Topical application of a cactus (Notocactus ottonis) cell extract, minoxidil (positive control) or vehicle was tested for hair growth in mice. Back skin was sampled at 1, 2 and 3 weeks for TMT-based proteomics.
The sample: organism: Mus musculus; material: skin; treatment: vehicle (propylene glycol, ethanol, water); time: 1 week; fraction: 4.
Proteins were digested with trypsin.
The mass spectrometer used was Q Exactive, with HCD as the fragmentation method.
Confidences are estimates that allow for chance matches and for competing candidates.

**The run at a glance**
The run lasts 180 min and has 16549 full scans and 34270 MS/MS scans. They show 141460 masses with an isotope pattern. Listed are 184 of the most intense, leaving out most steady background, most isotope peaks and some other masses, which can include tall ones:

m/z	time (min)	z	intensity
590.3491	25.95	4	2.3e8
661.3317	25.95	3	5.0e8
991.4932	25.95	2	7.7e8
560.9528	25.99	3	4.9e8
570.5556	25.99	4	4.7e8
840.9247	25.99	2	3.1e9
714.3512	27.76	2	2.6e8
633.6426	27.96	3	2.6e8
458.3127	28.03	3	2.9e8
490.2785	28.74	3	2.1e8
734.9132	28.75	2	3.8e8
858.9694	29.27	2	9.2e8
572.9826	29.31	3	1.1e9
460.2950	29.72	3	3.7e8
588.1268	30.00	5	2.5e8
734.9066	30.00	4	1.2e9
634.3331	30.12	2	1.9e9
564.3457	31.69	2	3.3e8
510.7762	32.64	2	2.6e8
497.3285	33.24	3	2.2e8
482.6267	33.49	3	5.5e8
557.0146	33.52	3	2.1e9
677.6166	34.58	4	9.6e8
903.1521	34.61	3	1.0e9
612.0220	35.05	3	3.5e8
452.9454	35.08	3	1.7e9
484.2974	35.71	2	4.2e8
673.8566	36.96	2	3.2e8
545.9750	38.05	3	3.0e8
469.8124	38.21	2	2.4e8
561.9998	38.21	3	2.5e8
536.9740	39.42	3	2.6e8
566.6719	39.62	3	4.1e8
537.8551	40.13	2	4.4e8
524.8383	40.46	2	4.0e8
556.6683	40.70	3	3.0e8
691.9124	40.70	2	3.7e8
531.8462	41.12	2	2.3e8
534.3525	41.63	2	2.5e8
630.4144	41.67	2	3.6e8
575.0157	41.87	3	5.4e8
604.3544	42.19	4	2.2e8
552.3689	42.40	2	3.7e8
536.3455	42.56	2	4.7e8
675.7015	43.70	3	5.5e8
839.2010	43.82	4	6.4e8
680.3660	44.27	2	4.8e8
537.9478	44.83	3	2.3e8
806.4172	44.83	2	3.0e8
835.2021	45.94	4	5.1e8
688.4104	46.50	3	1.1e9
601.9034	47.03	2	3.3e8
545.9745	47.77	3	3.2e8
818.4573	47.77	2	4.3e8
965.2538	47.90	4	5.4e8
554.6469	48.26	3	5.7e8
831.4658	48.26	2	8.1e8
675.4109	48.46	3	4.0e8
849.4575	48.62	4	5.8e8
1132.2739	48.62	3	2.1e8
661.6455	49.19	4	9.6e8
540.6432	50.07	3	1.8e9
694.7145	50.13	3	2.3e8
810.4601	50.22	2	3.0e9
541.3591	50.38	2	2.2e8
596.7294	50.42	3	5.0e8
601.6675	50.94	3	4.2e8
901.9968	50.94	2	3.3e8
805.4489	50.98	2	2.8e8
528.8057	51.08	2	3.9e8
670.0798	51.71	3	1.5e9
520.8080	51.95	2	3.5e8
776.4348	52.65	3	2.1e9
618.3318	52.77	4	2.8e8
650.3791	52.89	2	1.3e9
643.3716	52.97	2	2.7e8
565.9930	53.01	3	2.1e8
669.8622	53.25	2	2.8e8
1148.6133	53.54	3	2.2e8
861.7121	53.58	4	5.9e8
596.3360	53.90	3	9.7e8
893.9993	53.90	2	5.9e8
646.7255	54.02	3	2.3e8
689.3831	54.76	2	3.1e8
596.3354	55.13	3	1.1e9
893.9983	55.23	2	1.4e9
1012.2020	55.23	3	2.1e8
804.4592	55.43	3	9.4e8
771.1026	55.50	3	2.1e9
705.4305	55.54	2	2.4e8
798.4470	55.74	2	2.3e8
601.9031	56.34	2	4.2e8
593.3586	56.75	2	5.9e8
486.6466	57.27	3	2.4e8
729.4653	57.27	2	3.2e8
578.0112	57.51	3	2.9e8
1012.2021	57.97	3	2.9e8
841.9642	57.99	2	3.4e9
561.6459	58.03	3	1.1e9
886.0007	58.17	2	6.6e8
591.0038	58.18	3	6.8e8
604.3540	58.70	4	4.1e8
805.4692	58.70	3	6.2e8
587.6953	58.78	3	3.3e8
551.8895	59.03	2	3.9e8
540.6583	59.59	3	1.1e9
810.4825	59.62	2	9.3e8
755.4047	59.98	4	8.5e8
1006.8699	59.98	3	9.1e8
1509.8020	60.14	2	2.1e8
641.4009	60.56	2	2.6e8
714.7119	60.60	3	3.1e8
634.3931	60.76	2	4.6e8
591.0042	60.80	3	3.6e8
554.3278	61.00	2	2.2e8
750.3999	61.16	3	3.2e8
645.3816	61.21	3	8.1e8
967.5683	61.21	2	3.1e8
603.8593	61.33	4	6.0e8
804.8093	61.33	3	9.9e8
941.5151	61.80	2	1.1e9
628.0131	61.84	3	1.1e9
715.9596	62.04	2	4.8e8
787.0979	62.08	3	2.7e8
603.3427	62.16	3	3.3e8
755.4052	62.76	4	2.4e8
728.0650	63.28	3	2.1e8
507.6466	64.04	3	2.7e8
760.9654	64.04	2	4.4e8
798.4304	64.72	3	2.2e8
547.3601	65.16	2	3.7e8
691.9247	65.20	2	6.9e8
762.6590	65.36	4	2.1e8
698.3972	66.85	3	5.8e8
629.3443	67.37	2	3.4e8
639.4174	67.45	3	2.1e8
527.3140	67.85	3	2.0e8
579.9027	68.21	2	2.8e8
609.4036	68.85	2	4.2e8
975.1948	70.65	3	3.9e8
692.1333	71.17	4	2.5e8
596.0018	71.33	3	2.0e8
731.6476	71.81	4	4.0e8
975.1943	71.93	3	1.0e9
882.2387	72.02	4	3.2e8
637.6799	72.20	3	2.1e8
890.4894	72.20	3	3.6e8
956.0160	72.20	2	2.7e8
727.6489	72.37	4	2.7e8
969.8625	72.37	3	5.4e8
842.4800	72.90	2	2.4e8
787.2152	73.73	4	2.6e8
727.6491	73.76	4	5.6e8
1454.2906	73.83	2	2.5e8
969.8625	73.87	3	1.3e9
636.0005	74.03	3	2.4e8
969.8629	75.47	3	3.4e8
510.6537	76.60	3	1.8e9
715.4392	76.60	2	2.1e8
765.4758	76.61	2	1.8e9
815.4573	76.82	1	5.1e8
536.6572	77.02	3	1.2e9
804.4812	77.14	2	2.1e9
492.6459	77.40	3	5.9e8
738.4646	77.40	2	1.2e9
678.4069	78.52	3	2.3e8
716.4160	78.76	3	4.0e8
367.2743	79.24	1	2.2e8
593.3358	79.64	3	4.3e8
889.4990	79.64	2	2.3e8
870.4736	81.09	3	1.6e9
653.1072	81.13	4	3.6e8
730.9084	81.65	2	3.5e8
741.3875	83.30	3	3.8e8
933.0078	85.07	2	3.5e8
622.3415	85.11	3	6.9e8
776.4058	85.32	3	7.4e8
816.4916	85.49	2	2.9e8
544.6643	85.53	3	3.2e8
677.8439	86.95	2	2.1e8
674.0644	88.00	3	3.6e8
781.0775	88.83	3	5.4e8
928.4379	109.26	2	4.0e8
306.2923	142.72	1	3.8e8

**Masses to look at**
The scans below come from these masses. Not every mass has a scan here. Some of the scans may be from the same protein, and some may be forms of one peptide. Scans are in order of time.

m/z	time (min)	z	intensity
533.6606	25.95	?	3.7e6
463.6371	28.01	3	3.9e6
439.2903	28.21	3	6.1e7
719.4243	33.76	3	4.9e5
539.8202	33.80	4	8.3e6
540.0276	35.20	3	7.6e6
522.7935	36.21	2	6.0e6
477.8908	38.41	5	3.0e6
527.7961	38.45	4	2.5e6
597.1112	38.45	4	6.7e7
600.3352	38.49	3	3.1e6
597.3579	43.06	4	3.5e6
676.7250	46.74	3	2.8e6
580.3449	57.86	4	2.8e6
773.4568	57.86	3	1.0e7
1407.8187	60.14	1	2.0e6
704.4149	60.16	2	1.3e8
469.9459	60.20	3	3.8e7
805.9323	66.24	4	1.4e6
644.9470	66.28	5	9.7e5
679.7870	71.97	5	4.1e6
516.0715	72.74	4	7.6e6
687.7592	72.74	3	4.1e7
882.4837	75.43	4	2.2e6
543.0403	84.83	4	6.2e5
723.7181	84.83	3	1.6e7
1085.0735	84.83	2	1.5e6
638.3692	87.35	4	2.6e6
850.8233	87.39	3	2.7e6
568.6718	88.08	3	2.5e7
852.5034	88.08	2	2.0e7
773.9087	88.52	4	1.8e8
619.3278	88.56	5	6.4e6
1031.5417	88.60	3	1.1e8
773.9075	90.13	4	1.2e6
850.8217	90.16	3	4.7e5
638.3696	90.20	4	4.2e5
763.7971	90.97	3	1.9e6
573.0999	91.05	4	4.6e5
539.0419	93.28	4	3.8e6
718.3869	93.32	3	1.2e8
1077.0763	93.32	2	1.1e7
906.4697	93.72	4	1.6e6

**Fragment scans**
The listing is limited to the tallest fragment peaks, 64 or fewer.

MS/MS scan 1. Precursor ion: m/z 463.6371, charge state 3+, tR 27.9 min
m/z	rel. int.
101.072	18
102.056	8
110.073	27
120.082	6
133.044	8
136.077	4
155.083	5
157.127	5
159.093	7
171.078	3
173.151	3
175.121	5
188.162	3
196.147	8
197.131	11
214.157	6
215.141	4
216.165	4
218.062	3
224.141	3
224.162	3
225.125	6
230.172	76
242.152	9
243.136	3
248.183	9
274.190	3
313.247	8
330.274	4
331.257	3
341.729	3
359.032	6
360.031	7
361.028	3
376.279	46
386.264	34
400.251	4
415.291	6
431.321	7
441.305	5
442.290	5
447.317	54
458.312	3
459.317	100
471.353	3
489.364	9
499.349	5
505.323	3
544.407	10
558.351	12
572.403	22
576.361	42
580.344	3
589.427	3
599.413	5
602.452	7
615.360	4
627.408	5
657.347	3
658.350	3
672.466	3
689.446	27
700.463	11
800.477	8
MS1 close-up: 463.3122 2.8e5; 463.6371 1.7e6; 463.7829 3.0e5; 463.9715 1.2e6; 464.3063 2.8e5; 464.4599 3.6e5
Possible identities:
- TK(tmt)IQLEAK(tmt) [high, 99%]
From: Myosin-1 (Myh1, Q5SX40, Mus musculus) (or a close relative)
Peak labels:
- y1+, 376.28
- y2+, 447.32
- y2++, 224.16
- y3+, 576.36
- y4+, 689.45
- b2+, 459.32
- b3+, 572.40
- b4+, 700.46
- y3-H2O+, 558.35
- y5-NH3+, 800.48
- y5-H2O++, 400.25
- b2-H2O+, 441.31
- b2-NH3+, 442.29
- b4-H2O++, 341.73
- a2+, 431.32
- a3+, 544.41
- a4+, 672.47
- int. IQ-CO, 214.16
- int. LE-CO, 215.14
- int. LE-H2O, 225.13
- int. IQ, 242.15
- int. LE, 243.14
- int. K(tmt)I, 471.35
- int. K(tmt)IQ, 599.41
- Q immonium, 101.07
- E immonium, 102.06
- cleaved tag, 230.17

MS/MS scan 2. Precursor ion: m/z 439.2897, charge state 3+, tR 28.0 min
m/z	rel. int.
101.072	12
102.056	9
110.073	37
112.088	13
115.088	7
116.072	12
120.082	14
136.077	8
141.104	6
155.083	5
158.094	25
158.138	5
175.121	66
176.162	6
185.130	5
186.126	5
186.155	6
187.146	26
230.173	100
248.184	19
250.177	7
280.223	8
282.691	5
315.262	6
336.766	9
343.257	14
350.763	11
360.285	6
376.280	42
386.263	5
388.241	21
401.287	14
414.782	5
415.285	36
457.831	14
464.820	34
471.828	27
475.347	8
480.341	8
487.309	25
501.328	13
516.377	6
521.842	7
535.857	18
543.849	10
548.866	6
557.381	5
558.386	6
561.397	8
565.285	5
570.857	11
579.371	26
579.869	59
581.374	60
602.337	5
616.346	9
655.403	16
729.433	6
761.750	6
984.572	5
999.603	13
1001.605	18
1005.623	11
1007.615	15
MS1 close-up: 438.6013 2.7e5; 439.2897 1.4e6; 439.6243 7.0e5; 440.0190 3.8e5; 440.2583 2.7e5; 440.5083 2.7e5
Possible identities:
- (tmt)-IK(tmt)ELQAR [low, 40%]
- (tmt)-LK(tmt)ELQAR [low, 40%]
- other [very low, 20%]
Leucine and isoleucine cannot be told apart here.
From: Myosin-1 (Myh1, Q5SX40, Mus musculus) (or a close relative), if the peptide is right
Peak labels for the leading candidate:
- y1+, 175.12
- y5+, 616.35
- y6++, 487.31
- b1+, 343.26
- b2++, 350.76
- b3++, 415.29
- b4++, 471.83
- b5++, 535.86
- y1-NH3+, 158.09
- a1+, 315.26
- Q immonium, 101.07
- E immonium, 102.06
- R-NH3 immonium, 112.09
- cleaved tag, 230.17

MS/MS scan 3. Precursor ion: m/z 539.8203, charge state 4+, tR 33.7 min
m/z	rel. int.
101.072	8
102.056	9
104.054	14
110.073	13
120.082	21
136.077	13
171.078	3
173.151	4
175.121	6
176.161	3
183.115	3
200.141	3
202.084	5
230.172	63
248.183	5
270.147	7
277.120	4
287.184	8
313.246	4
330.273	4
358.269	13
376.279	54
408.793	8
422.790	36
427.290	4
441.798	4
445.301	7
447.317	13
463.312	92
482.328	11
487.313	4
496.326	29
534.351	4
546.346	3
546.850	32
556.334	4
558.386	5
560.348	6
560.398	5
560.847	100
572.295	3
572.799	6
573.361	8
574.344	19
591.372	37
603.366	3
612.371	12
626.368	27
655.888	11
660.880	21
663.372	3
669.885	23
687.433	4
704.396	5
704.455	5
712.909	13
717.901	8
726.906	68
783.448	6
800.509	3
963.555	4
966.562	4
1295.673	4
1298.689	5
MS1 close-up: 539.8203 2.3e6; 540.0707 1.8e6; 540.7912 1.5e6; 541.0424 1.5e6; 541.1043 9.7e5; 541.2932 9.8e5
Possible identities:
- (tmt)-KK(tmt)EFEMSNLQSK(tmt) [fairly high, 95%]
From: Myosin-1 (Myh1, Q5SX40, Mus musculus) (or a close relative)
Peak labels:
- y1+, 376.28
- y2+, 463.31
- y3+, 591.37
- y4+, 704.46
- b1+, 358.27
- b3++, 422.79
- b4++, 496.33
- b5++, 560.85
- b6++, 626.37
- b7++, 669.89
- b8++, 726.91
- b9++, 783.45
- y2-H2O+, 445.30
- y3-H2O+, 573.36
- y3-NH3+, 574.34
- y3-H2O++, 287.18
- y4-NH3+, 687.43
- y9-NH3+, 1295.67
- b7-H2O++, 660.88
- b8-H2O++, 717.90
- a1+, 330.27
- int. SN, 202.08
- int. EF, 277.12
- int. K(tmt)E, 487.31
- Q immonium, 101.07
- E immonium, 102.06
- M immonium, 104.05
- F immonium, 120.08
- cleaved tag, 230.17

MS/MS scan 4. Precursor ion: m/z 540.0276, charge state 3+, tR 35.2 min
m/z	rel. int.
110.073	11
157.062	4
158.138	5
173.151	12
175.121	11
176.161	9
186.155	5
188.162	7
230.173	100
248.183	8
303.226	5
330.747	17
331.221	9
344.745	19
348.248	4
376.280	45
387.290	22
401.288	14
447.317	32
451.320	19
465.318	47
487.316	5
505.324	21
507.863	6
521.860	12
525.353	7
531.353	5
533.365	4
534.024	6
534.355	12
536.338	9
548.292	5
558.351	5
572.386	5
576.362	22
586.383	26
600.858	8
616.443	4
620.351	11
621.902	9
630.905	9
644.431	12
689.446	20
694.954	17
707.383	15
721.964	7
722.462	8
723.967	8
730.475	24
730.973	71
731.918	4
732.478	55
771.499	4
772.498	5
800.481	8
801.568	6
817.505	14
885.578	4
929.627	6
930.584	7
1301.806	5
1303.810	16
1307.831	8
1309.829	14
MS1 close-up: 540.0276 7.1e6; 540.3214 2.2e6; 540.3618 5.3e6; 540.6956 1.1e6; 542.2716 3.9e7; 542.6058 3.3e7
Compared with scan 1, this peptide measures about 229.17 Da heavier. Recurring here: scan 1's y1+, y2+, y3+ and y4+. Moved by the same mass: that scan's b3+ to 801.57, b4+ to 929.63.
Possible identities:
- (tmt)-TK(tmt)IQLEAK(tmt) [high, 99%]
From: Myosin-1 (Myh1, Q5SX40, Mus musculus) (or a close relative)
Peak labels:
- y1+, 376.28
- y2+, 447.32
- y3+, 576.36
- y4+, 689.45
- y5+, 817.51
- y6+, 930.58
- y7++, 644.43
- b1+, 331.22
- b2++, 344.75
- b3+, 801.57
- b3++, 401.29
- b4+, 929.63
- b4++, 465.32
- b5++, 521.86
- b6++, 586.38
- b7++, 621.90
- y3-H2O+, 558.35
- y5-NH3+, 800.48
- a1+, 303.23
- parent-H2O+++, 534.02
- parent-NH3+++, 534.36
- cleaved tag, 230.17

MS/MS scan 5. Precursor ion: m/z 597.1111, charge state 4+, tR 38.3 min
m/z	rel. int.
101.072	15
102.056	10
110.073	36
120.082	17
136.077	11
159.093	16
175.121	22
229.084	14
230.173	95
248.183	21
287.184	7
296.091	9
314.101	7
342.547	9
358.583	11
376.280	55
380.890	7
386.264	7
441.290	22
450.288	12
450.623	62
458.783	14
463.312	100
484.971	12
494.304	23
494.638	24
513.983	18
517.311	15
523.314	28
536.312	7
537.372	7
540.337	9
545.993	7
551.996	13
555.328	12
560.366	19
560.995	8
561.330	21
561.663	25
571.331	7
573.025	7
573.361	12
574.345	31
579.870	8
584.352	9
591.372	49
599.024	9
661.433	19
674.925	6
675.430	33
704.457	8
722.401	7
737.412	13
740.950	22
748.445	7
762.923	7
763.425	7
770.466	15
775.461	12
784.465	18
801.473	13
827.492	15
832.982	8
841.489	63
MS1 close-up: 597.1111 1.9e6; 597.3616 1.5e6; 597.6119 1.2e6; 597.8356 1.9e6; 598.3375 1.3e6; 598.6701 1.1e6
Compared with scan 3, the neutral mass is about 229.16 Da heavier. Shared peaks include scan 3's y1+, y2+, y3+ and y4+. Shifted by that mass, divided by the ion's charge: that scan's b3++ to 537.37, b5++ to 675.43, b6++ to 740.95, b7++ to 784.47, b8++ to 841.49.
Possible identities:
- (tmt)-K(tmt)K(tmt)EFEMSNLQSK(tmt) [high, 99%]
From: Myosin-1 (Myh1, Q5SX40, Mus musculus) (or a close relative)
Peak labels:
- y1+, 376.28
- y2+, 463.31
- y3+, 591.37
- y4+, 704.46
- b3++, 537.37
- b3+++, 358.58
- b5++, 675.43
- b5+++, 450.62
- b6++, 740.95
- b6+++, 494.30
- b7++, 784.47
- b7+++, 523.31
- b8++, 841.49
- b8+++, 561.33
- b9+++, 599.02
- y3-H2O+, 573.36
- y3-NH3+, 574.35
- y3-H2O++, 287.18
- y5-NH3+, 801.47
- b7-H2O++, 775.46
- b8-NH3++, 832.98
- int. K(tmt)EFE, 763.43
- Q immonium, 101.07
- E immonium, 102.06
- F immonium, 120.08
- cleaved tag, 230.17
- b6+++ isotope, 494.64
- b8+++ isotope, 561.66

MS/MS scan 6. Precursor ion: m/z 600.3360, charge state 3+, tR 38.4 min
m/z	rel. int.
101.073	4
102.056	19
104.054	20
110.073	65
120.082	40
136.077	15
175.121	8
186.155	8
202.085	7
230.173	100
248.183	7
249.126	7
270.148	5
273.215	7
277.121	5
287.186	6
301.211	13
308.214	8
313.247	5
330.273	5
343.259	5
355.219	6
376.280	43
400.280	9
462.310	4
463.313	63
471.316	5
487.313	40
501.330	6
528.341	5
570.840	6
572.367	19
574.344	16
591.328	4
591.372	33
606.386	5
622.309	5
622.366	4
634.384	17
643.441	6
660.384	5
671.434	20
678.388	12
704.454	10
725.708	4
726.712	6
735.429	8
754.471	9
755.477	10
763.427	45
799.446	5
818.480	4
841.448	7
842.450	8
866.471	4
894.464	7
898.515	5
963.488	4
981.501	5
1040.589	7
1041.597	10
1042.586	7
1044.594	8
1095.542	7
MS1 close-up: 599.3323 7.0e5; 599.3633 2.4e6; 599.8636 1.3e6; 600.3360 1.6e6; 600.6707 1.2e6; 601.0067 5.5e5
Against scan 3, this peptide measures about 357.27 Da lighter. Recurring here: scan 3's y1+, y2+, y3+ and y4+.
Possible identities:
- K(tmt)EFEMSNLQSK(tmt) [high, 98%]
From: Myosin-1 (Myh1, Q5SX40, Mus musculus) (or a close relative)
Peak labels:
- y1+, 376.28
- y2+, 463.31
- y3+, 591.37
- y4+, 704.45
- b2+, 487.31
- b3+, 634.38
- b4+, 763.43
- b5+, 894.46
- b6+, 981.50
- b7+, 1095.54
- y3-NH3+, 574.34
- y3-H2O++, 287.19
- b6-H2O+, 963.49
- a1+, 330.27
- a3+, 606.39
- a4+, 735.43
- a5+, 866.47
- int. SN, 202.09
- int. EF-CO, 249.13
- int. EF, 277.12
- Q immonium, 101.07
- E immonium, 102.06
- M immonium, 104.05
- F immonium, 120.08
- cleaved tag, 230.17

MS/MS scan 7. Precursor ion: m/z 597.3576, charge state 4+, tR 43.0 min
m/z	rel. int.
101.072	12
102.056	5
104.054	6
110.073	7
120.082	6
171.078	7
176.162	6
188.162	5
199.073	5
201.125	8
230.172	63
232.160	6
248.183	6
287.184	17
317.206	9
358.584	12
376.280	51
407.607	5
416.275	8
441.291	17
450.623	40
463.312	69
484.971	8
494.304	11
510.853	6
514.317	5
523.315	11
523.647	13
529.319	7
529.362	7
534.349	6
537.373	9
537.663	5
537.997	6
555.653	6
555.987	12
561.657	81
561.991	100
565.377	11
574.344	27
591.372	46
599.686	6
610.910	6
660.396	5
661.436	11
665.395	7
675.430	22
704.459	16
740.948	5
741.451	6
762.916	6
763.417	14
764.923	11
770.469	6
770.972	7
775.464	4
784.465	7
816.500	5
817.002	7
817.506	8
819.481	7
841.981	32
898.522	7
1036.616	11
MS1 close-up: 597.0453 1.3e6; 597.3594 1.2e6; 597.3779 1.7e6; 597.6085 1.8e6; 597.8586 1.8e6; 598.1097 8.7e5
Against scan 5, this peptide measures about 0.99 Da heavier. Shared peaks include that scan's b6++, b6+++, b7++, b7+++, y1+, y2+, y3+ and y4+. Moved by the same mass, divided by the ion's charge: scan 5's b8++ to 841.98, b8+++ to 561.66.
Possible identities:
- (tmt)-K(tmt)K(tmt)EFEMSN(deam)LQSK(tmt) [high, 99%]
From: Myosin-1 (Myh1, Q5SX40, Mus musculus) (or a close relative)
Peak labels:
- y1+, 376.28
- y2+, 463.31
- y2++, 232.16
- y3+, 591.37
- y4+, 704.46
- y5+, 819.48
- b3++, 537.37
- b3+++, 358.58
- b4++, 610.91
- b4+++, 407.61
- b5++, 675.43
- b5+++, 450.62
- b6++, 740.95
- b6+++, 494.30
- b7++, 784.47
- b7+++, 523.32
- b8++, 841.98
- b8+++, 561.66
- b9++, 898.52
- y3-NH3+, 574.34
- y3-H2O++, 287.18
- b7-H2O++, 775.46
- Q immonium, 101.07
- E immonium, 102.06
- M immonium, 104.05
- F immonium, 120.08
- cleaved tag, 230.17
- b7+++ isotope, 523.65
- b8+++ isotope, 561.99
- b6++ isotope, 741.45

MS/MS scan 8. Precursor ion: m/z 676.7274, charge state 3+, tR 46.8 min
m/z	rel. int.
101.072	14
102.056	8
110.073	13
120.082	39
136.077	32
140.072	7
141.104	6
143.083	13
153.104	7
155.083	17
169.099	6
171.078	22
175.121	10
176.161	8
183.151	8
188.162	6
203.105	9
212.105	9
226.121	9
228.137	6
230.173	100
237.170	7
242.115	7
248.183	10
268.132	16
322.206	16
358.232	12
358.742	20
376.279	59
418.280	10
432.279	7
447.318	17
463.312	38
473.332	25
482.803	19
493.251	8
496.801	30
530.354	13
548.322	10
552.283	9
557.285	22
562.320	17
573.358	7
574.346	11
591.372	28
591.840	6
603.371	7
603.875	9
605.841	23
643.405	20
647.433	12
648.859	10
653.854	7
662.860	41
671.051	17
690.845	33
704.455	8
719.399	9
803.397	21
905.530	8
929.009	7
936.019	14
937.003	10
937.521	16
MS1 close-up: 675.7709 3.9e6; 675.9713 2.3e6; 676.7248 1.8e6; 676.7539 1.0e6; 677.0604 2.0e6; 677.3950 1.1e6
Compared with scan 6, this peptide measures about 229.17 Da heavier. Recurring here: scan 6's y1+, y2+, y3+ and y4+.
Possible identities:
- (tmt)-K(tmt)EFEMSNLQSK(tmt) [high, 99%]
From: Myosin-1 (Myh1, Q5SX40, Mus musculus) (or a close relative)
Peak labels:
- y1+, 376.28
- y2+, 463.31
- y3+, 591.37
- y4+, 704.46
- y6+, 905.53
- b2++, 358.74
- b3++, 432.28
- b4++, 496.80
- b5++, 562.32
- b6++, 605.84
- b7++, 662.86
- b8++, 719.40
- y3-H2O+, 573.36
- y3-NH3+, 574.35
- b7-H2O++, 653.85
- parent-NH3+++, 671.05
- Q immonium, 101.07
- E immonium, 102.06
- F immonium, 120.08
- cleaved tag, 230.17

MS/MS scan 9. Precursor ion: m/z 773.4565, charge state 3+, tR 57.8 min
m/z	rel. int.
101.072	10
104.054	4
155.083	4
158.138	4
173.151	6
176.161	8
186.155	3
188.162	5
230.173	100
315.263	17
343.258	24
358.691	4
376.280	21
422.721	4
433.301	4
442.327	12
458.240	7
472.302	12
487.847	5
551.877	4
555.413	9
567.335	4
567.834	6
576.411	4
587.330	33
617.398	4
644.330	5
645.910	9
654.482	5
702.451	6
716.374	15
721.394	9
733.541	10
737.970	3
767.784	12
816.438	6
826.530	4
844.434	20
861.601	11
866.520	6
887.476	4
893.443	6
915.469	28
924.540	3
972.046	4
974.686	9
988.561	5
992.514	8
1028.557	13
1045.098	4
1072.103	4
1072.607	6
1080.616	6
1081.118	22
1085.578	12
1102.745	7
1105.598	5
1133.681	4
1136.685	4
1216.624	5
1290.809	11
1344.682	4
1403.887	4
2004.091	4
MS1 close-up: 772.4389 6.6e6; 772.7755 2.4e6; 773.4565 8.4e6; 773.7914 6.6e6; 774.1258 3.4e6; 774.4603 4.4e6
Possible identities:
- (tmt)-IEDEQALGMQLQK(tmt)K(tmt) [high, 99%]
From: Myosin-1 (Myh1, Q5SX40, Mus musculus) (or a close relative)
Peak labels:
- y1+, 376.28
- y2+, 733.54
- y3+, 861.60
- y4+, 974.69
- y4++, 487.85
- y5+, 1102.75
- y5++, 551.88
- y6++, 617.40
- y7+, 1290.81
- y7++, 645.91
- y8+, 1403.89
- y8++, 702.45
- y9++, 737.97
- y11++, 866.52
- y13++, 988.56
- b1+, 343.26
- b2+, 472.30
- b3+, 587.33
- b4+, 716.37
- b5+, 844.43
- b6+, 915.47
- b7+, 1028.56
- b8+, 1085.58
- b9+, 1216.62
- b10+, 1344.68
- b13++, 972.05
- a1+, 315.26
- a5+, 816.44
- a6+, 887.48
- parent-NH3+++, 767.78
- Q immonium, 101.07
- M immonium, 104.05
- cleaved tag, 230.17

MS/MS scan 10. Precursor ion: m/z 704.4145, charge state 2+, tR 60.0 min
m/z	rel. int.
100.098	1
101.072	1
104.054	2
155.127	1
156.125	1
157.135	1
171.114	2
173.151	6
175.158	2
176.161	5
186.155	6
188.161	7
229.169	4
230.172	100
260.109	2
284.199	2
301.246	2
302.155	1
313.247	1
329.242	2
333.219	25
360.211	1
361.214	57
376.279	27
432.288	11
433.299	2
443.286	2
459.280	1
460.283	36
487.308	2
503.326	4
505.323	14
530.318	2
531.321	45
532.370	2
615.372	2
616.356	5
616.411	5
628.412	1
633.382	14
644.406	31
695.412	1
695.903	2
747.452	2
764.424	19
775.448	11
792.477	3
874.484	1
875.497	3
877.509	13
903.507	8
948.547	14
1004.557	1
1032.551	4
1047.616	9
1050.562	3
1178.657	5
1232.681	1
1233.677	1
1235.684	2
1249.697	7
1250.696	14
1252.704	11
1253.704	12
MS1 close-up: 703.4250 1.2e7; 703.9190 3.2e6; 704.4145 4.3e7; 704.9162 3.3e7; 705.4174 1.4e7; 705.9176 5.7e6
Possible identities:
- (tmt)-MVALMQEK(tmt) [high, 99%]
From: Myosin-1 (Myh1, Q5SX40, Mus musculus) (or a close relative)
Peak labels:
- y1+, 376.28
- y2+, 505.32
- y3+, 633.38
- y4+, 764.42
- y5+, 877.51
- y6+, 948.55
- y7+, 1047.62
- b1+, 361.21
- b2+, 460.28
- b3+, 531.32
- b4+, 644.41
- b5+, 775.45
- b6+, 903.51
- b7+, 1032.55
- y2-H2O+, 487.31
- y3-H2O+, 615.37
- y3-NH3+, 616.36
- a1+, 333.22
- a2+, 432.29
- a3+, 503.33
- a4+, 616.41
- a5+, 747.45
- a7+, 1004.56
- parent-H2O++, 695.41
- parent-NH3++, 695.90
- int. VA, 171.11
- int. MQ, 260.11
- int. VAL, 284.20
- Q immonium, 101.07
- M immonium, 104.05
- cleaved tag, 230.17

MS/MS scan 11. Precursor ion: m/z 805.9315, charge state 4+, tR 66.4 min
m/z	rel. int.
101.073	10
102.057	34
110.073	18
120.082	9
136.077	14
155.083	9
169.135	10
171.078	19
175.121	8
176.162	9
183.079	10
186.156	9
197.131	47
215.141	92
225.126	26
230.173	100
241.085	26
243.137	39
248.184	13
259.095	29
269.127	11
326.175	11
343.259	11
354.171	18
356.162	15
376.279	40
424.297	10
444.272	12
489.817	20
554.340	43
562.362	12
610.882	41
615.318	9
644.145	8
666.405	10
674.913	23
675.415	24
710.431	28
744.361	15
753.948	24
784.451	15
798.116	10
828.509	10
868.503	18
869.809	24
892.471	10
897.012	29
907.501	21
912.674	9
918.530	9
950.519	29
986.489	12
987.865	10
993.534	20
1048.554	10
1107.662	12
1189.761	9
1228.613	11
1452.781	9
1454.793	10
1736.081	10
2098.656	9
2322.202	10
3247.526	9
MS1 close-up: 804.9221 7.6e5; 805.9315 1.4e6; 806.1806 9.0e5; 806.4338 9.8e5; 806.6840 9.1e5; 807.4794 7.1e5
Possible identities:
- ELEEISERLEEAGGATSAQIEMNK(tmt)K(tmt) [high, 99%]
From: Myosin-1 (Myh1, Q5SX40, Mus musculus) (or a close relative)
Peak labels:
- y1+, 376.28
- y3++, 424.30
- y4++, 489.82
- y5+, 1107.66
- y5++, 554.34
- y6++, 610.88
- y7++, 674.91
- y8++, 710.43
- y9++, 753.95
- y12++, 868.50
- y13++, 897.01
- y20+++, 869.81
- y21+++, 907.50
- y22+++, 950.52
- y23+++, 993.53
- b2+, 243.14
- b8+, 986.49
- b10+, 1228.61
- y7-NH3++, 666.41
- b2-H2O+, 225.13
- b3-H2O+, 354.17
- a1+, 102.06
- a2+, 215.14
- int. EE-H2O, 241.09
- int. EE, 259.10
- Q immonium, 101.07
- cleaved tag, 230.17
- y7++ isotope, 675.42

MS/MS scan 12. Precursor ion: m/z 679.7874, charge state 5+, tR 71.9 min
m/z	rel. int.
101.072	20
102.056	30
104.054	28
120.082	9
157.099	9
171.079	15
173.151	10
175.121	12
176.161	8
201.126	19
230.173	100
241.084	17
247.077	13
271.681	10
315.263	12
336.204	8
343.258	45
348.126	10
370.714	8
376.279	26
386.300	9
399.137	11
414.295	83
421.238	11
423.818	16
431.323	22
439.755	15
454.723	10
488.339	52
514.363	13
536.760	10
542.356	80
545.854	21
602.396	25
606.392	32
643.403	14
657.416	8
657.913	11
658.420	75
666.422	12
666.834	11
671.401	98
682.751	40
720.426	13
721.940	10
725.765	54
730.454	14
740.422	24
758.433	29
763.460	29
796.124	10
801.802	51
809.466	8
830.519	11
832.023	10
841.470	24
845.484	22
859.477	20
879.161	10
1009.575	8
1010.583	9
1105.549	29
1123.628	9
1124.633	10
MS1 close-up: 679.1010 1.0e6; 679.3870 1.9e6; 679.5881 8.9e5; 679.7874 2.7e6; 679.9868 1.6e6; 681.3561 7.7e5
Possible identities:
- (tmt)-LAQESTM(ox)DVENDK(tmt)QQLDEK(tmt)LK(tmt) [fairly high, 90%]
From: Myosin-1 (Myh1, Q5SX40, Mus musculus)
Peak labels:
- y1+, 376.28
- y3++, 423.82
- y4++, 488.34
- y5++, 545.85
- y6++, 602.40
- y7++, 666.42
- y8++, 730.45
- y9+++, 606.39
- y11+++, 682.75
- y12+++, 725.77
- b1+, 343.26
- b2+, 414.30
- b3+, 542.36
- b4+, 671.40
- b5+, 758.43
- b6+, 859.48
- y7-H2O++, 657.42
- y7-NH3++, 657.91
- y8-NH3++, 721.94
- b5-H2O+, 740.42
- b6-H2O+, 841.47
- a1+, 315.26
- a2+, 386.30
- a3+, 514.36
- a4+, 643.40
- Q immonium, 101.07
- E immonium, 102.06
- M immonium, 104.05
- cleaved tag, 230.17

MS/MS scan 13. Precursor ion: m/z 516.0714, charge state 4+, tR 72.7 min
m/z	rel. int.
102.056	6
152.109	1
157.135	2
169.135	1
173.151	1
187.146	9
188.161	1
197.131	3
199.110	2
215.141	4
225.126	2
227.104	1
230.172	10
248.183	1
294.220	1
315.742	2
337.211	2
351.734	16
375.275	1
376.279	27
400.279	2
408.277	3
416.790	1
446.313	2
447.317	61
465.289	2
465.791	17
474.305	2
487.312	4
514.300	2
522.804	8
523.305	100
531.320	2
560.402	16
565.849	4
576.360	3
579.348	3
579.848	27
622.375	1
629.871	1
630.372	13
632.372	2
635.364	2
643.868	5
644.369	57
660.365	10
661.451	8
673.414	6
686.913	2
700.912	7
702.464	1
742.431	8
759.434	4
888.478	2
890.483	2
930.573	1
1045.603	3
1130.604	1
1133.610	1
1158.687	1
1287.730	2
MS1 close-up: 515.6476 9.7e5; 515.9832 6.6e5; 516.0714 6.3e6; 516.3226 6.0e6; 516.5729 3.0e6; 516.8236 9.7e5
Possible identities:
- (tmt)-K(tmt)DIDDLELTLAK(tmt) [high, 99%]
From: Myosin-1 (Myh1, Q5SX40, Mus musculus) (or a close relative)
Peak labels:
- y1+, 376.28
- y2+, 447.32
- y3+, 560.40
- y4+, 661.45
- b1++, 294.22
- b2+, 702.46
- b2++, 351.73
- b3++, 408.28
- b4+, 930.57
- b4++, 465.79
- b5+, 1045.60
- b5++, 523.31
- b6+, 1158.69
- b6++, 579.85
- b7+, 1287.73
- b7++, 644.37
- b8++, 700.91
- b5-H2O++, 514.30
- b7-H2O++, 635.36
- b9-H2O++, 742.43
- int. LT-CO, 187.15
- int. LT-H2O, 197.13
- int. LT, 215.14
- E immonium, 102.06
- cleaved tag, 230.17
Likely also present: (tmt)-GLMEVLPEAK(tmt) (3+, m/z 515.65): b2+ 400.28, b3+ 531.32, y3+ 576.36, b4+ 660.37, y4+ 673.41, b5+ 759.43

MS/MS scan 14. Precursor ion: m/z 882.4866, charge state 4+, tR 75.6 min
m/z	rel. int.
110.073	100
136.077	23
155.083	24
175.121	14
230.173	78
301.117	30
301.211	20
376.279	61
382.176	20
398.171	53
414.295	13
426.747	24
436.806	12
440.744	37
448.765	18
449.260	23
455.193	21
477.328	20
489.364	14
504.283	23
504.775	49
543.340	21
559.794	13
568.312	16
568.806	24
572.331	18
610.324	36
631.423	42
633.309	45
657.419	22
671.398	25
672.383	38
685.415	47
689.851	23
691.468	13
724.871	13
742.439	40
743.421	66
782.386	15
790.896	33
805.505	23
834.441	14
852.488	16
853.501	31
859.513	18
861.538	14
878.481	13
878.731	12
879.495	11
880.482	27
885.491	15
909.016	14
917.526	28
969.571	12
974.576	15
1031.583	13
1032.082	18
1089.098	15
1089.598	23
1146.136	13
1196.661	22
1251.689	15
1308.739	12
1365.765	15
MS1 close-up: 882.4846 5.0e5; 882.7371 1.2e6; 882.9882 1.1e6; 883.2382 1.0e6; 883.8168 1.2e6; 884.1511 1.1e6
Possible identities:
- (tmt)-ALQ(deam)EAHQQTLDDLQAEEDK(tmt)VNTLTK(tmt) [high, 99%]
From: Myosin-1 (Myh1, Q5SX40, Mus musculus) (or a close relative)
Peak labels:
- y1+, 376.28
- y2+, 477.33
- y4+, 691.47
- y5+, 805.51
- y7++, 631.42
- y11++, 853.50
- y12++, 917.53
- y14++, 1031.58
- y15++, 1089.10
- b1+, 301.21
- b2+, 414.30
- b3+, 543.34
- b4+, 672.38
- b5+, 743.42
- b6+, 880.48
- b6++, 440.74
- b7++, 504.78
- b8++, 568.81
- b12++, 790.90
- y12-NH3++, 909.02
- y18-NH3++, 1251.69
- b8-H2O++, 559.79
- b9-H2O++, 610.32
- b11-NH3++, 724.87
- b12-NH3++, 782.39
- a6+, 852.49
- H immonium, 110.07
- cleaved tag, 230.17
- y14++ isotope, 1032.08
- y15++ isotope, 1089.60

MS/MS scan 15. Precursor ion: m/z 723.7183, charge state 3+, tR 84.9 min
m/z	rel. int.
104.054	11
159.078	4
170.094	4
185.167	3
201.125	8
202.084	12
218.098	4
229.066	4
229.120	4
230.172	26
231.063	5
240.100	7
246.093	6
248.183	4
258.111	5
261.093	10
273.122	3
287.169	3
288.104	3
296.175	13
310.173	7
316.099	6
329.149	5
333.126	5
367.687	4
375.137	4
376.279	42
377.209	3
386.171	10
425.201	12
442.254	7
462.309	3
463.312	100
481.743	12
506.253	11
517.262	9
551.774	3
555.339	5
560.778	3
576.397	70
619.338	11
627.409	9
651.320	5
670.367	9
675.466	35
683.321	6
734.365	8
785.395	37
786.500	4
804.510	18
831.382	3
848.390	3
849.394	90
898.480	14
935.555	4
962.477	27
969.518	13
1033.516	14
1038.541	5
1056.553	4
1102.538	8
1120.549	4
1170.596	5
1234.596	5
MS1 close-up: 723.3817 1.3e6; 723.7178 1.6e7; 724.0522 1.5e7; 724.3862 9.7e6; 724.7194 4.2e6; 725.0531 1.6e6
Possible identities:
- (tmt)-M(ox)EIDDLASNMEVISK(tmt) [high, 99%]
From: Myosin-1 (Myh1, Q5SX40, Mus musculus)
Peak labels:
- y1+, 376.28
- y2+, 463.31
- y3+, 576.40
- y4+, 675.47
- y5+, 804.51
- y6+, 935.56
- b1+, 377.21
- b2+, 506.25
- b3+, 619.34
- b4+, 734.37
- b5+, 849.39
- b6+, 962.48
- b7+, 1033.52
- b8+, 1120.55
- b9+, 1234.60
- y5-H2O+, 786.50
- b2-CH4SO+, 442.25
- b3-CH4SO+, 555.34
- b4-CH4SO+, 670.37
- b5-CH4SO+, 785.40
- b5-H2O+, 831.38
- b6-CH4SO+, 898.48
- b7-CH4SO+, 969.52
- b8-CH4SO+, 1056.55
- b8-H2O+, 1102.54
- b9-CH4SO+, 1170.60
- int. AS, 159.08
- int. IS, 201.13
- int. SN, 202.08
- int. NM-CO, 218.10
- int. ID, 229.12
- int. DD, 231.06
- int. NM, 246.09
- int. ME, 261.09
- int. ASN, 273.12
- int. SNM, 333.13
- int. NME, 375.14
- M immonium, 104.05
- cleaved tag, 230.17

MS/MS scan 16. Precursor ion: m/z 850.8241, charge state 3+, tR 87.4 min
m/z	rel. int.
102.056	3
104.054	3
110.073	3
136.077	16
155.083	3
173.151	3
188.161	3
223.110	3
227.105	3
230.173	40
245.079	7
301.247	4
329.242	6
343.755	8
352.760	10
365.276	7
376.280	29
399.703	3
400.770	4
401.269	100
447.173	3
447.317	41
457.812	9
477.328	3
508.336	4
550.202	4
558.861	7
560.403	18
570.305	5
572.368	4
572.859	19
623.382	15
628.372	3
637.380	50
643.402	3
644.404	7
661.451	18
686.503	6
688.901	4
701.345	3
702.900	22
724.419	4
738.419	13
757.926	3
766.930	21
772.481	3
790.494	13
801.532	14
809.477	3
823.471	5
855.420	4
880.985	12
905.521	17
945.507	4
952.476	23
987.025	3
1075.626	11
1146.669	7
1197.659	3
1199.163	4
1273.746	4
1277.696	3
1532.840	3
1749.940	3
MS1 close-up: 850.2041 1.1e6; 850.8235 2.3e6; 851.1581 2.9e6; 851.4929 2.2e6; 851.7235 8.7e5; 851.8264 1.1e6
Possible identities:
- (tmt)-VK(tmt)N(deam)LTEEMAGLDETIAK(tmt) [high, 99%]
From: Myosin-1 (Myh1, Q5SX40, Mus musculus) (or a close relative)
Peak labels:
- y1+, 376.28
- y2+, 447.32
- y3+, 560.40
- y4+, 661.45
- y5+, 790.49
- y6+, 905.52
- y8+, 1075.63
- y9+, 1146.67
- y14+, 1749.94
- b1+, 329.24
- b2+, 686.50
- b2++, 343.76
- b3+, 801.53
- b3++, 401.27
- b4++, 457.81
- b5++, 508.34
- b6++, 572.86
- b7+, 1273.75
- b7++, 637.38
- b8++, 702.90
- b9++, 738.42
- b10+, 1532.84
- b10++, 766.93
- b11++, 823.47
- b12++, 880.99
- b13++, 945.51
- y5-H2O+, 772.48
- b7-H2O++, 628.37
- b10-H2O++, 757.93
- b14-H2O++, 987.03
- a1+, 301.25
- int. DE, 245.08
- E immonium, 102.06
- M immonium, 104.05
- cleaved tag, 230.17

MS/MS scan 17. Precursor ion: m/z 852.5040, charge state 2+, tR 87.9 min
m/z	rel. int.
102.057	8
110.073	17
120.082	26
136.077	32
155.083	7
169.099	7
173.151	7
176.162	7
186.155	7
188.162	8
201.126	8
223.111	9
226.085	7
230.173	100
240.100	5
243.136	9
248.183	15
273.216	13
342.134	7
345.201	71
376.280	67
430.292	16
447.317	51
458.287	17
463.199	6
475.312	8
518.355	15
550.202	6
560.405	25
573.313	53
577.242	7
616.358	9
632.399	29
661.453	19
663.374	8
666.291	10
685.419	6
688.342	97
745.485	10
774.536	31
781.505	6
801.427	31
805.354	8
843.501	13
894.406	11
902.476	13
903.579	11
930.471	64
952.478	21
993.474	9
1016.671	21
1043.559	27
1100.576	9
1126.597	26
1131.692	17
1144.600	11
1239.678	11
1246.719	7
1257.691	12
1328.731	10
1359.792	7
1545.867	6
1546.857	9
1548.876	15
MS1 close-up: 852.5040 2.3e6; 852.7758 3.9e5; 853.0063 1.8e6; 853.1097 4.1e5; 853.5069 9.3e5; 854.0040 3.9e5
Against scan 13, this peptide measures about 357.26 Da lighter. Recurring here: scan 13's y1+, y2+, y3+ and y4+. Moved by the same mass: scan 13's b2+ to 345.20 (b1+ here), b4+ to 573.31 (b3+ here), b5+ to 688.34 (b4+ here), b6+ to 801.43 (b5+ here), b7+ to 930.47 (b6+ here).
Possible identities:
- (tmt)-DIDDLELTLAK(tmt) [high, 99%]
From: Myosin-1 (Myh1, Q5SX40, Mus musculus) (or a close relative)
Peak labels:
- y1+, 376.28
- y2+, 447.32
- y3+, 560.41
- y4+, 661.45
- y5+, 774.54
- y6+, 903.58
- y7+, 1016.67
- y8+, 1131.69
- y9+, 1246.72
- b1+, 345.20
- b2+, 458.29
- b3+, 573.31
- b4+, 688.34
- b5+, 801.43
- b6+, 930.47
- b7+, 1043.56
- b8+, 1144.60
- b9+, 1257.69
- b10+, 1328.73
- b8-H2O+, 1126.60
- b9-H2O+, 1239.68
- a2+, 430.29
- a6+, 902.48
- parent-H2O++, 843.50
- int. LE, 243.14
- E immonium, 102.06
- cleaved tag, 230.17

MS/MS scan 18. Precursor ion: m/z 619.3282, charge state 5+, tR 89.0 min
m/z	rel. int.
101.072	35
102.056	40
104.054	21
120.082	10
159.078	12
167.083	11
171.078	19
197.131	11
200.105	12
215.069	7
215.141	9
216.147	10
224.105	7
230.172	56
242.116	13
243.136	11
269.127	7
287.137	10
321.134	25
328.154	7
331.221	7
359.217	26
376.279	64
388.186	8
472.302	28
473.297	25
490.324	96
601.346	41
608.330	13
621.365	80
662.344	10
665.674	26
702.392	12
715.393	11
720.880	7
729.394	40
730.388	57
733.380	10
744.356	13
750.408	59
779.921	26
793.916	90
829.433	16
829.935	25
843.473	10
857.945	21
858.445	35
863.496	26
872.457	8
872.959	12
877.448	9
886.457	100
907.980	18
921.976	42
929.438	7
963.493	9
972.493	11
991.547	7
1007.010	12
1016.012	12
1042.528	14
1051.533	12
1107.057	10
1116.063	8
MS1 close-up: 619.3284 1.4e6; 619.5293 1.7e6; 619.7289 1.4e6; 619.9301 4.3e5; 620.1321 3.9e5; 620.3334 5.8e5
Possible identities:
- (tmt)-ELEEISERLEEAGGATSAQIEMNK(tmt) [high, 99%]
From: Myosin-1 (Myh1, Q5SX40, Mus musculus) (or a close relative)
Peak labels:
- y1+, 376.28
- y2+, 490.32
- y3+, 621.37
- y4+, 750.41
- y5+, 863.50
- y6+, 991.55
- b1+, 359.22
- b2+, 472.30
- b3+, 601.35
- b4+, 730.39
- b5+, 843.47
- b8++, 608.33
- b10++, 729.39
- b11++, 793.92
- b12++, 829.43
- b13++, 857.95
- b14++, 886.46
- b15++, 921.98
- b16++, 972.49
- b17++, 1016.01
- b18++, 1051.53
- y2-NH3+, 473.30
- y4-NH3+, 733.38
- b10-NH3++, 720.88
- b14-H2O++, 877.45
- b16-H2O++, 963.49
- b17-H2O++, 1007.01
- b18-H2O++, 1042.53
- b19-NH3++, 1107.06
- a1+, 331.22
- a4+, 702.39
- int. SA, 159.08
- int. AQ, 200.11
- int. LE-CO, 215.14
- int. LE, 243.14
- int. SAQ-H2O, 269.13
- int. SAQ, 287.14
- int. TSAQ, 388.19
- Q immonium, 101.07
- E immonium, 102.06
- M immonium, 104.05
- cleaved tag, 230.17
- b12++ isotope, 829.94
- b13++ isotope, 858.45

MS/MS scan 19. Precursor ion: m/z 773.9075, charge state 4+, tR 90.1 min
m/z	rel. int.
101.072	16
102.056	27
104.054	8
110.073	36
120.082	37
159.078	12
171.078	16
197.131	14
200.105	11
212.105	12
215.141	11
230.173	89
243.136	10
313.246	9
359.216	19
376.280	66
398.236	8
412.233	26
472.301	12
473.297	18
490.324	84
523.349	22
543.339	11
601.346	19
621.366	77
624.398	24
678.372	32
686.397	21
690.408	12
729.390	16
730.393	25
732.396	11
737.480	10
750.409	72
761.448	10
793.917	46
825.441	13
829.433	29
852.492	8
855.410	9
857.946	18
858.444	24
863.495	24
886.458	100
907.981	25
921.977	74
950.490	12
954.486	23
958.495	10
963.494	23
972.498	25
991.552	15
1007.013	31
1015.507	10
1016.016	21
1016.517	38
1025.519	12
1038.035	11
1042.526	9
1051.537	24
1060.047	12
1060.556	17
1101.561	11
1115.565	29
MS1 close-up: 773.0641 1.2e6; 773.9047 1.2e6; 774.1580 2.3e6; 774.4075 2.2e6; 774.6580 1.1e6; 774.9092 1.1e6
Same neutral mass as scan 18, in a different charge state. The peaks in common include scan 18's b17++, b18++, y1+, y2+, y3+, y4+, y5+ and y6+.
Possible identities:
- (tmt)-ELEEISERLEEAGGATSAQIEMNK(tmt) [high, 99%]
From: Myosin-1 (Myh1, Q5SX40, Mus musculus) (or a close relative)
Peak labels:
- y1+, 376.28
- y2+, 490.32
- y3+, 621.37
- y4+, 750.41
- y5+, 863.50
- y6+, 991.55
- b1+, 359.22
- b2+, 472.30
- b3+, 601.35
- b4+, 730.39
- b10++, 729.39
- b11++, 793.92
- b12++, 829.43
- b13++, 857.95
- b14++, 886.46
- b15++, 921.98
- b16++, 972.50
- b17++, 1016.02
- b18++, 1051.54
- b19++, 1115.57
- y2-NH3+, 473.30
- y4-H2O+, 732.40
- b16-H2O++, 963.49
- b17-H2O++, 1007.01
- b18-H2O++, 1042.53
- int. SA, 159.08
- int. AQ, 200.11
- int. LE-CO, 215.14
- int. LE, 243.14
- Q immonium, 101.07
- E immonium, 102.06
- M immonium, 104.05
- cleaved tag, 230.17
- b13++ isotope, 858.44
- b17++ isotope, 1016.52

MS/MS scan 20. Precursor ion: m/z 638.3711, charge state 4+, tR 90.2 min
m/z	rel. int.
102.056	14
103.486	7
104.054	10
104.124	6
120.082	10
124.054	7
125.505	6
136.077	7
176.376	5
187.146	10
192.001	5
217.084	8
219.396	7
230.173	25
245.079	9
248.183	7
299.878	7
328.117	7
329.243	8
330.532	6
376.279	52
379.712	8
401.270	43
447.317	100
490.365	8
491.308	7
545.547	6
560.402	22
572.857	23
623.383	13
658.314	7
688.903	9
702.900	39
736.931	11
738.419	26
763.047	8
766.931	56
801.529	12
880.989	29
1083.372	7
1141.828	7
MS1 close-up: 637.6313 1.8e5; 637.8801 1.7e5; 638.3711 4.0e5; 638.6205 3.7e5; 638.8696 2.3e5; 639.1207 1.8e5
The same neutral mass as scan 16, at another charge, but 3 min later. Recurring here: scan 16's b6++, b8++, b9++, b10++, b12++, y1+, y2+ and y3+.
Possible identities:
- (tmt)-VK(tmt)N(deam)LTEEMAGLDETIAK(tmt) [high, 99%]
From: Myosin-1 (Myh1, Q5SX40, Mus musculus) (or a close relative)
Peak labels:
- y1+, 376.28
- y2+, 447.32
- y3+, 560.40
- b1+, 329.24
- b3+, 801.53
- b3++, 401.27
- b6++, 572.86
- b8++, 702.90
- b9++, 738.42
- b10++, 766.93
- b12++, 880.99
- int. DE-CO, 217.08
- int. DE, 245.08
- E immonium, 102.06
- M immonium, 104.05
- cleaved tag, 230.17

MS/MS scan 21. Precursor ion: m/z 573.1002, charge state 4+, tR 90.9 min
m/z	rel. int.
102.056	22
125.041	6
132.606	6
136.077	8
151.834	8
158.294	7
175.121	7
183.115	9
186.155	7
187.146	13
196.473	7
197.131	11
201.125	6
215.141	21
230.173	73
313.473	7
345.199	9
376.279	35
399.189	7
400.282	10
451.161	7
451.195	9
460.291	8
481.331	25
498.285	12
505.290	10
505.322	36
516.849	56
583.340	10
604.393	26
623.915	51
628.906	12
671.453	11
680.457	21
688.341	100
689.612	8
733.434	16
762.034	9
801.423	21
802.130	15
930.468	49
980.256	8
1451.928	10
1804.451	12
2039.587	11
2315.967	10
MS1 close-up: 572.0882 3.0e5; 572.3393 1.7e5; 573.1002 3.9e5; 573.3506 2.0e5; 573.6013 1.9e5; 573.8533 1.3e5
Relative to scan 17, this peptide measures about 585.38 Da heavier. Shared peaks include scan 17's b1+, b4+, b5+, b6+ and y1+.
Possible identities:
- (tmt)-DIDDLELTLAK(tmt)VEK(tmt) [high, 99%]
From: Myosin-1 (Myh1, Q5SX40, Mus musculus) (or a close relative)
Peak labels:
- y1+, 376.28
- y2+, 505.32
- y3+, 604.39
- y4++, 481.33
- y5++, 516.85
- y7++, 623.92
- y8++, 680.46
- b1+, 345.20
- b4+, 688.34
- b5+, 801.42
- b6+, 930.47
- y8-H2O++, 671.45
- int. LT-CO, 187.15
- int. LT-H2O, 197.13
- int. LT, 215.14
- E immonium, 102.06
- cleaved tag, 230.17

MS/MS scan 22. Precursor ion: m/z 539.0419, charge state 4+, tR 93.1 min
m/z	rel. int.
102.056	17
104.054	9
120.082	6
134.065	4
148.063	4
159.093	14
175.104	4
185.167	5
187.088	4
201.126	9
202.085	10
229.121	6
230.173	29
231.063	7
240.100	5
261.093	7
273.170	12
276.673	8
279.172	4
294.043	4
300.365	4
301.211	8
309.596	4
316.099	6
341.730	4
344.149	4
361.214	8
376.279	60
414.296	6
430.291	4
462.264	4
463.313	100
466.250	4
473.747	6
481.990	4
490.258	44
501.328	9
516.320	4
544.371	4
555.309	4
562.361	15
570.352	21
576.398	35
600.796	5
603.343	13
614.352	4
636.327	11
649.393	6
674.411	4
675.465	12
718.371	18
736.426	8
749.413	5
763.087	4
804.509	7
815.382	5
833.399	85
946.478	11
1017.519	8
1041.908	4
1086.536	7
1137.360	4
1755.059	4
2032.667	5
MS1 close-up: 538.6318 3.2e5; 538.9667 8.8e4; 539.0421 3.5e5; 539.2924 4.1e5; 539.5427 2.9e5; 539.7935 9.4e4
Relative to scan 15, the neutral mass is about 15.99 Da lighter. The peaks in common include scan 15's y1+, y2+, y3+, y4+ and y5+. Moved by the same mass: scan 15's b1+ to 361.21, b2+ to 490.26, b3+ to 603.34, b4+ to 718.37, b5+ to 833.40.
Possible identities:
- (tmt)-MEIDDLASNMEVISK(tmt) [high, 99%]
From: Myosin-1 (Myh1, Q5SX40, Mus musculus)
Peak labels:
- y1+, 376.28
- y2+, 463.31
- y3+, 576.40
- y4+, 675.47
- y5+, 804.51
- b1+, 361.21
- b2+, 490.26
- b3+, 603.34
- b4+, 718.37
- b5+, 833.40
- b6+, 946.48
- b7+, 1017.52
- b5-H2O+, 815.38
- b8-H2O+, 1086.54
- a2+, 462.26
- int. IS, 201.13
- int. SN, 202.09
- int. ID, 229.12
- int. DD, 231.06
- int. ME, 261.09
- int. IDD, 344.15
- E immonium, 102.06
- M immonium, 104.05
- cleaved tag, 230.17

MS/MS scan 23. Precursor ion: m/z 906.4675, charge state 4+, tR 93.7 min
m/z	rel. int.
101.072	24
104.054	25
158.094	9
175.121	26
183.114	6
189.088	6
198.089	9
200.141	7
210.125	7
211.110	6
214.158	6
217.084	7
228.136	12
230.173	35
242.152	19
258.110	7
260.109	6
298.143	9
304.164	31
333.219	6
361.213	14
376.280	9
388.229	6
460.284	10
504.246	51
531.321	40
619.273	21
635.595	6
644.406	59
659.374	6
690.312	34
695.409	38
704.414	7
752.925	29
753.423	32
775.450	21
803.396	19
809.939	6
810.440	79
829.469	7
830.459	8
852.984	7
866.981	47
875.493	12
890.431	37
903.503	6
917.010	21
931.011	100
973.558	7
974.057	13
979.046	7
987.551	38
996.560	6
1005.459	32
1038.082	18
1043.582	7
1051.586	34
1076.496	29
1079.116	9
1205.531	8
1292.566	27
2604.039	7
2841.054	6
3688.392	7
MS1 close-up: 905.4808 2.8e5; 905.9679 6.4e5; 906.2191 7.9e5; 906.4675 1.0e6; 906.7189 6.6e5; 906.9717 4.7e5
Possible identities:
- (tmt)-MVALMQEK(tmt)N(deam)DLQLQVQSEADSLADAEER selected as M+2 [fairly high, 90%]
From: Myosin-1 (Myh1, Q5SX40, Mus musculus)
Peak labels:
- y1+, 175.12
- y2+, 304.16
- y4+, 504.25
- y5+, 619.27
- y6+, 690.31
- y7+, 803.40
- y8+, 890.43
- y9+, 1005.46
- y10+, 1076.50
- y11+, 1205.53
- y12+, 1292.57
- b1+, 361.21
- b2+, 460.28
- b3+, 531.32
- b4+, 644.41
- b5+, 775.45
- b6+, 903.50
- b8++, 695.41
- b9++, 752.93
- b10++, 810.44
- b11++, 866.98
- b12++, 931.01
- b13++, 987.55
- b14++, 1051.59
- y1-NH3+, 158.09
- b13-NH3++, 979.05
- a1+, 333.22
- int. SE-CO, 189.09
- int. QV-CO, 200.14
- int. LQ-CO, 214.16
- int. SE, 217.08
- int. QV, 228.14
- int. LQ, 242.15
- int. QE, 258.11
- int. MQ, 260.11
- Q immonium, 101.07
- M immonium, 104.05
- cleaved tag, 230.17
- b9++ isotope, 753.42

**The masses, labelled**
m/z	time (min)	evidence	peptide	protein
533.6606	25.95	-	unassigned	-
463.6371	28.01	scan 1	TK(tmt)IQLEAK(tmt)	Myh1 (or a close relative)
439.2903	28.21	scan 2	(tmt)-IK(tmt)ELQAR (only a guess)	Myh1 (or a close relative), if the peptide is right
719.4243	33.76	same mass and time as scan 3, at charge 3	(tmt)-KK(tmt)EFEMSNLQSK(tmt)	Myh1 (or a close relative)
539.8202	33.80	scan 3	(tmt)-KK(tmt)EFEMSNLQSK(tmt)	Myh1 (or a close relative)
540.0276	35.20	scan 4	(tmt)-TK(tmt)IQLEAK(tmt)	Myh1 (or a close relative)
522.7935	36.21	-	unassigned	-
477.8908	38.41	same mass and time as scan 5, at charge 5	(tmt)-K(tmt)K(tmt)EFEMSNLQSK(tmt)	Myh1 (or a close relative)
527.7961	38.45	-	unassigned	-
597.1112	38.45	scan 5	(tmt)-K(tmt)K(tmt)EFEMSNLQSK(tmt)	Myh1 (or a close relative)
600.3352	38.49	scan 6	K(tmt)EFEMSNLQSK(tmt)	Myh1 (or a close relative)
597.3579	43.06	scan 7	(tmt)-K(tmt)K(tmt)EFEMSN(deam)LQSK(tmt)	Myh1 (or a close relative)
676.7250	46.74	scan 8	(tmt)-K(tmt)EFEMSNLQSK(tmt)	Myh1 (or a close relative)
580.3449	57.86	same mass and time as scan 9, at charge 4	(tmt)-IEDEQALGMQLQK(tmt)K(tmt)	Myh1 (or a close relative)
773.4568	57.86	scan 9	(tmt)-IEDEQALGMQLQK(tmt)K(tmt)	Myh1 (or a close relative)
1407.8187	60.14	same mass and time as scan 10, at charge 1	(tmt)-MVALMQEK(tmt)	Myh1 (or a close relative)
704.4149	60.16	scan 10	(tmt)-MVALMQEK(tmt)	Myh1 (or a close relative)
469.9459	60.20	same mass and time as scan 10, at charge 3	(tmt)-MVALMQEK(tmt)	Myh1 (or a close relative)
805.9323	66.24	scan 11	ELEEISERLEEAGGATSAQIEMNK(tmt)K(tmt)	Myh1 (or a close relative)
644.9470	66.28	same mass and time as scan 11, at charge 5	ELEEISERLEEAGGATSAQIEMNK(tmt)K(tmt)	Myh1 (or a close relative)
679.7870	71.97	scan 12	(tmt)-LAQESTM(ox)DVENDK(tmt)QQLDEK(tmt)LK(tmt)	Myh1
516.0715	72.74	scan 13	(tmt)-K(tmt)DIDDLELTLAK(tmt)	Myh1 (or a close relative)
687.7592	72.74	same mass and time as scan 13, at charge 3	(tmt)-K(tmt)DIDDLELTLAK(tmt)	Myh1 (or a close relative)
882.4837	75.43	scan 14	(tmt)-ALQ(deam)EAHQQTLDDLQAEEDK(tmt)VNTLTK(tmt)	Myh1 (or a close relative)
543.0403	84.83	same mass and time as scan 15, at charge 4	(tmt)-M(ox)EIDDLASNMEVISK(tmt)	Myh1
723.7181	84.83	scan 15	(tmt)-M(ox)EIDDLASNMEVISK(tmt)	Myh1
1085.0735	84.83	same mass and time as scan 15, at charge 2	(tmt)-M(ox)EIDDLASNMEVISK(tmt)	Myh1
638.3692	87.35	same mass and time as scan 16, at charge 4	(tmt)-VK(tmt)N(deam)LTEEMAGLDETIAK(tmt)	Myh1 (or a close relative)
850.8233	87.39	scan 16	(tmt)-VK(tmt)N(deam)LTEEMAGLDETIAK(tmt)	Myh1 (or a close relative)
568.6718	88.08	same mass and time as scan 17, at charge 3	(tmt)-DIDDLELTLAK(tmt)	Myh1 (or a close relative)
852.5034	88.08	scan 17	(tmt)-DIDDLELTLAK(tmt)	Myh1 (or a close relative)
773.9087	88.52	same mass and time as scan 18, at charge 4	(tmt)-ELEEISERLEEAGGATSAQIEMNK(tmt)	Myh1 (or a close relative)
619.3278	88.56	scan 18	(tmt)-ELEEISERLEEAGGATSAQIEMNK(tmt)	Myh1 (or a close relative)
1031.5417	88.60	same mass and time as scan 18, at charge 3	(tmt)-ELEEISERLEEAGGATSAQIEMNK(tmt)	Myh1 (or a close relative)
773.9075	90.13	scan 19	(tmt)-ELEEISERLEEAGGATSAQIEMNK(tmt)	Myh1 (or a close relative)
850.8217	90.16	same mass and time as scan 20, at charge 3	(tmt)-VK(tmt)N(deam)LTEEMAGLDETIAK(tmt)	Myh1 (or a close relative)
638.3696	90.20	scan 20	(tmt)-VK(tmt)N(deam)LTEEMAGLDETIAK(tmt)	Myh1 (or a close relative)
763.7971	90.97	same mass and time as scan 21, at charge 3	(tmt)-DIDDLELTLAK(tmt)VEK(tmt)	Myh1 (or a close relative)
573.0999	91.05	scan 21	(tmt)-DIDDLELTLAK(tmt)VEK(tmt)	Myh1 (or a close relative)
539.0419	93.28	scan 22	(tmt)-MEIDDLASNMEVISK(tmt)	Myh1
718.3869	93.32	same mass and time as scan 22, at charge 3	(tmt)-MEIDDLASNMEVISK(tmt)	Myh1
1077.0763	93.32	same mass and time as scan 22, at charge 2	(tmt)-MEIDDLASNMEVISK(tmt)	Myh1
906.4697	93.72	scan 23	(tmt)-MVALMQEK(tmt)N(deam)DLQLQVQSEADSLADAEER selected as M+2	Myh1

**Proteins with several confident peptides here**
- Scans 1, 3, 4, 5, 6, 7, 8, 9, 10, 11, 12, 13, 14, 15, 16, 17, 18, 19, 20, 21, 22 and 23: 15 peptides of Myosin-1 (Myh1, Q5SX40, Mus musculus). These scans cover residues 884-911, 918-925, 959-973, 982-998, 1005-1029, 1068-1114, 1149-1173 and 1233-1247 of its 1942 residues. 12 of the peptides could also come from a close relative. Scan 2 may belong here too.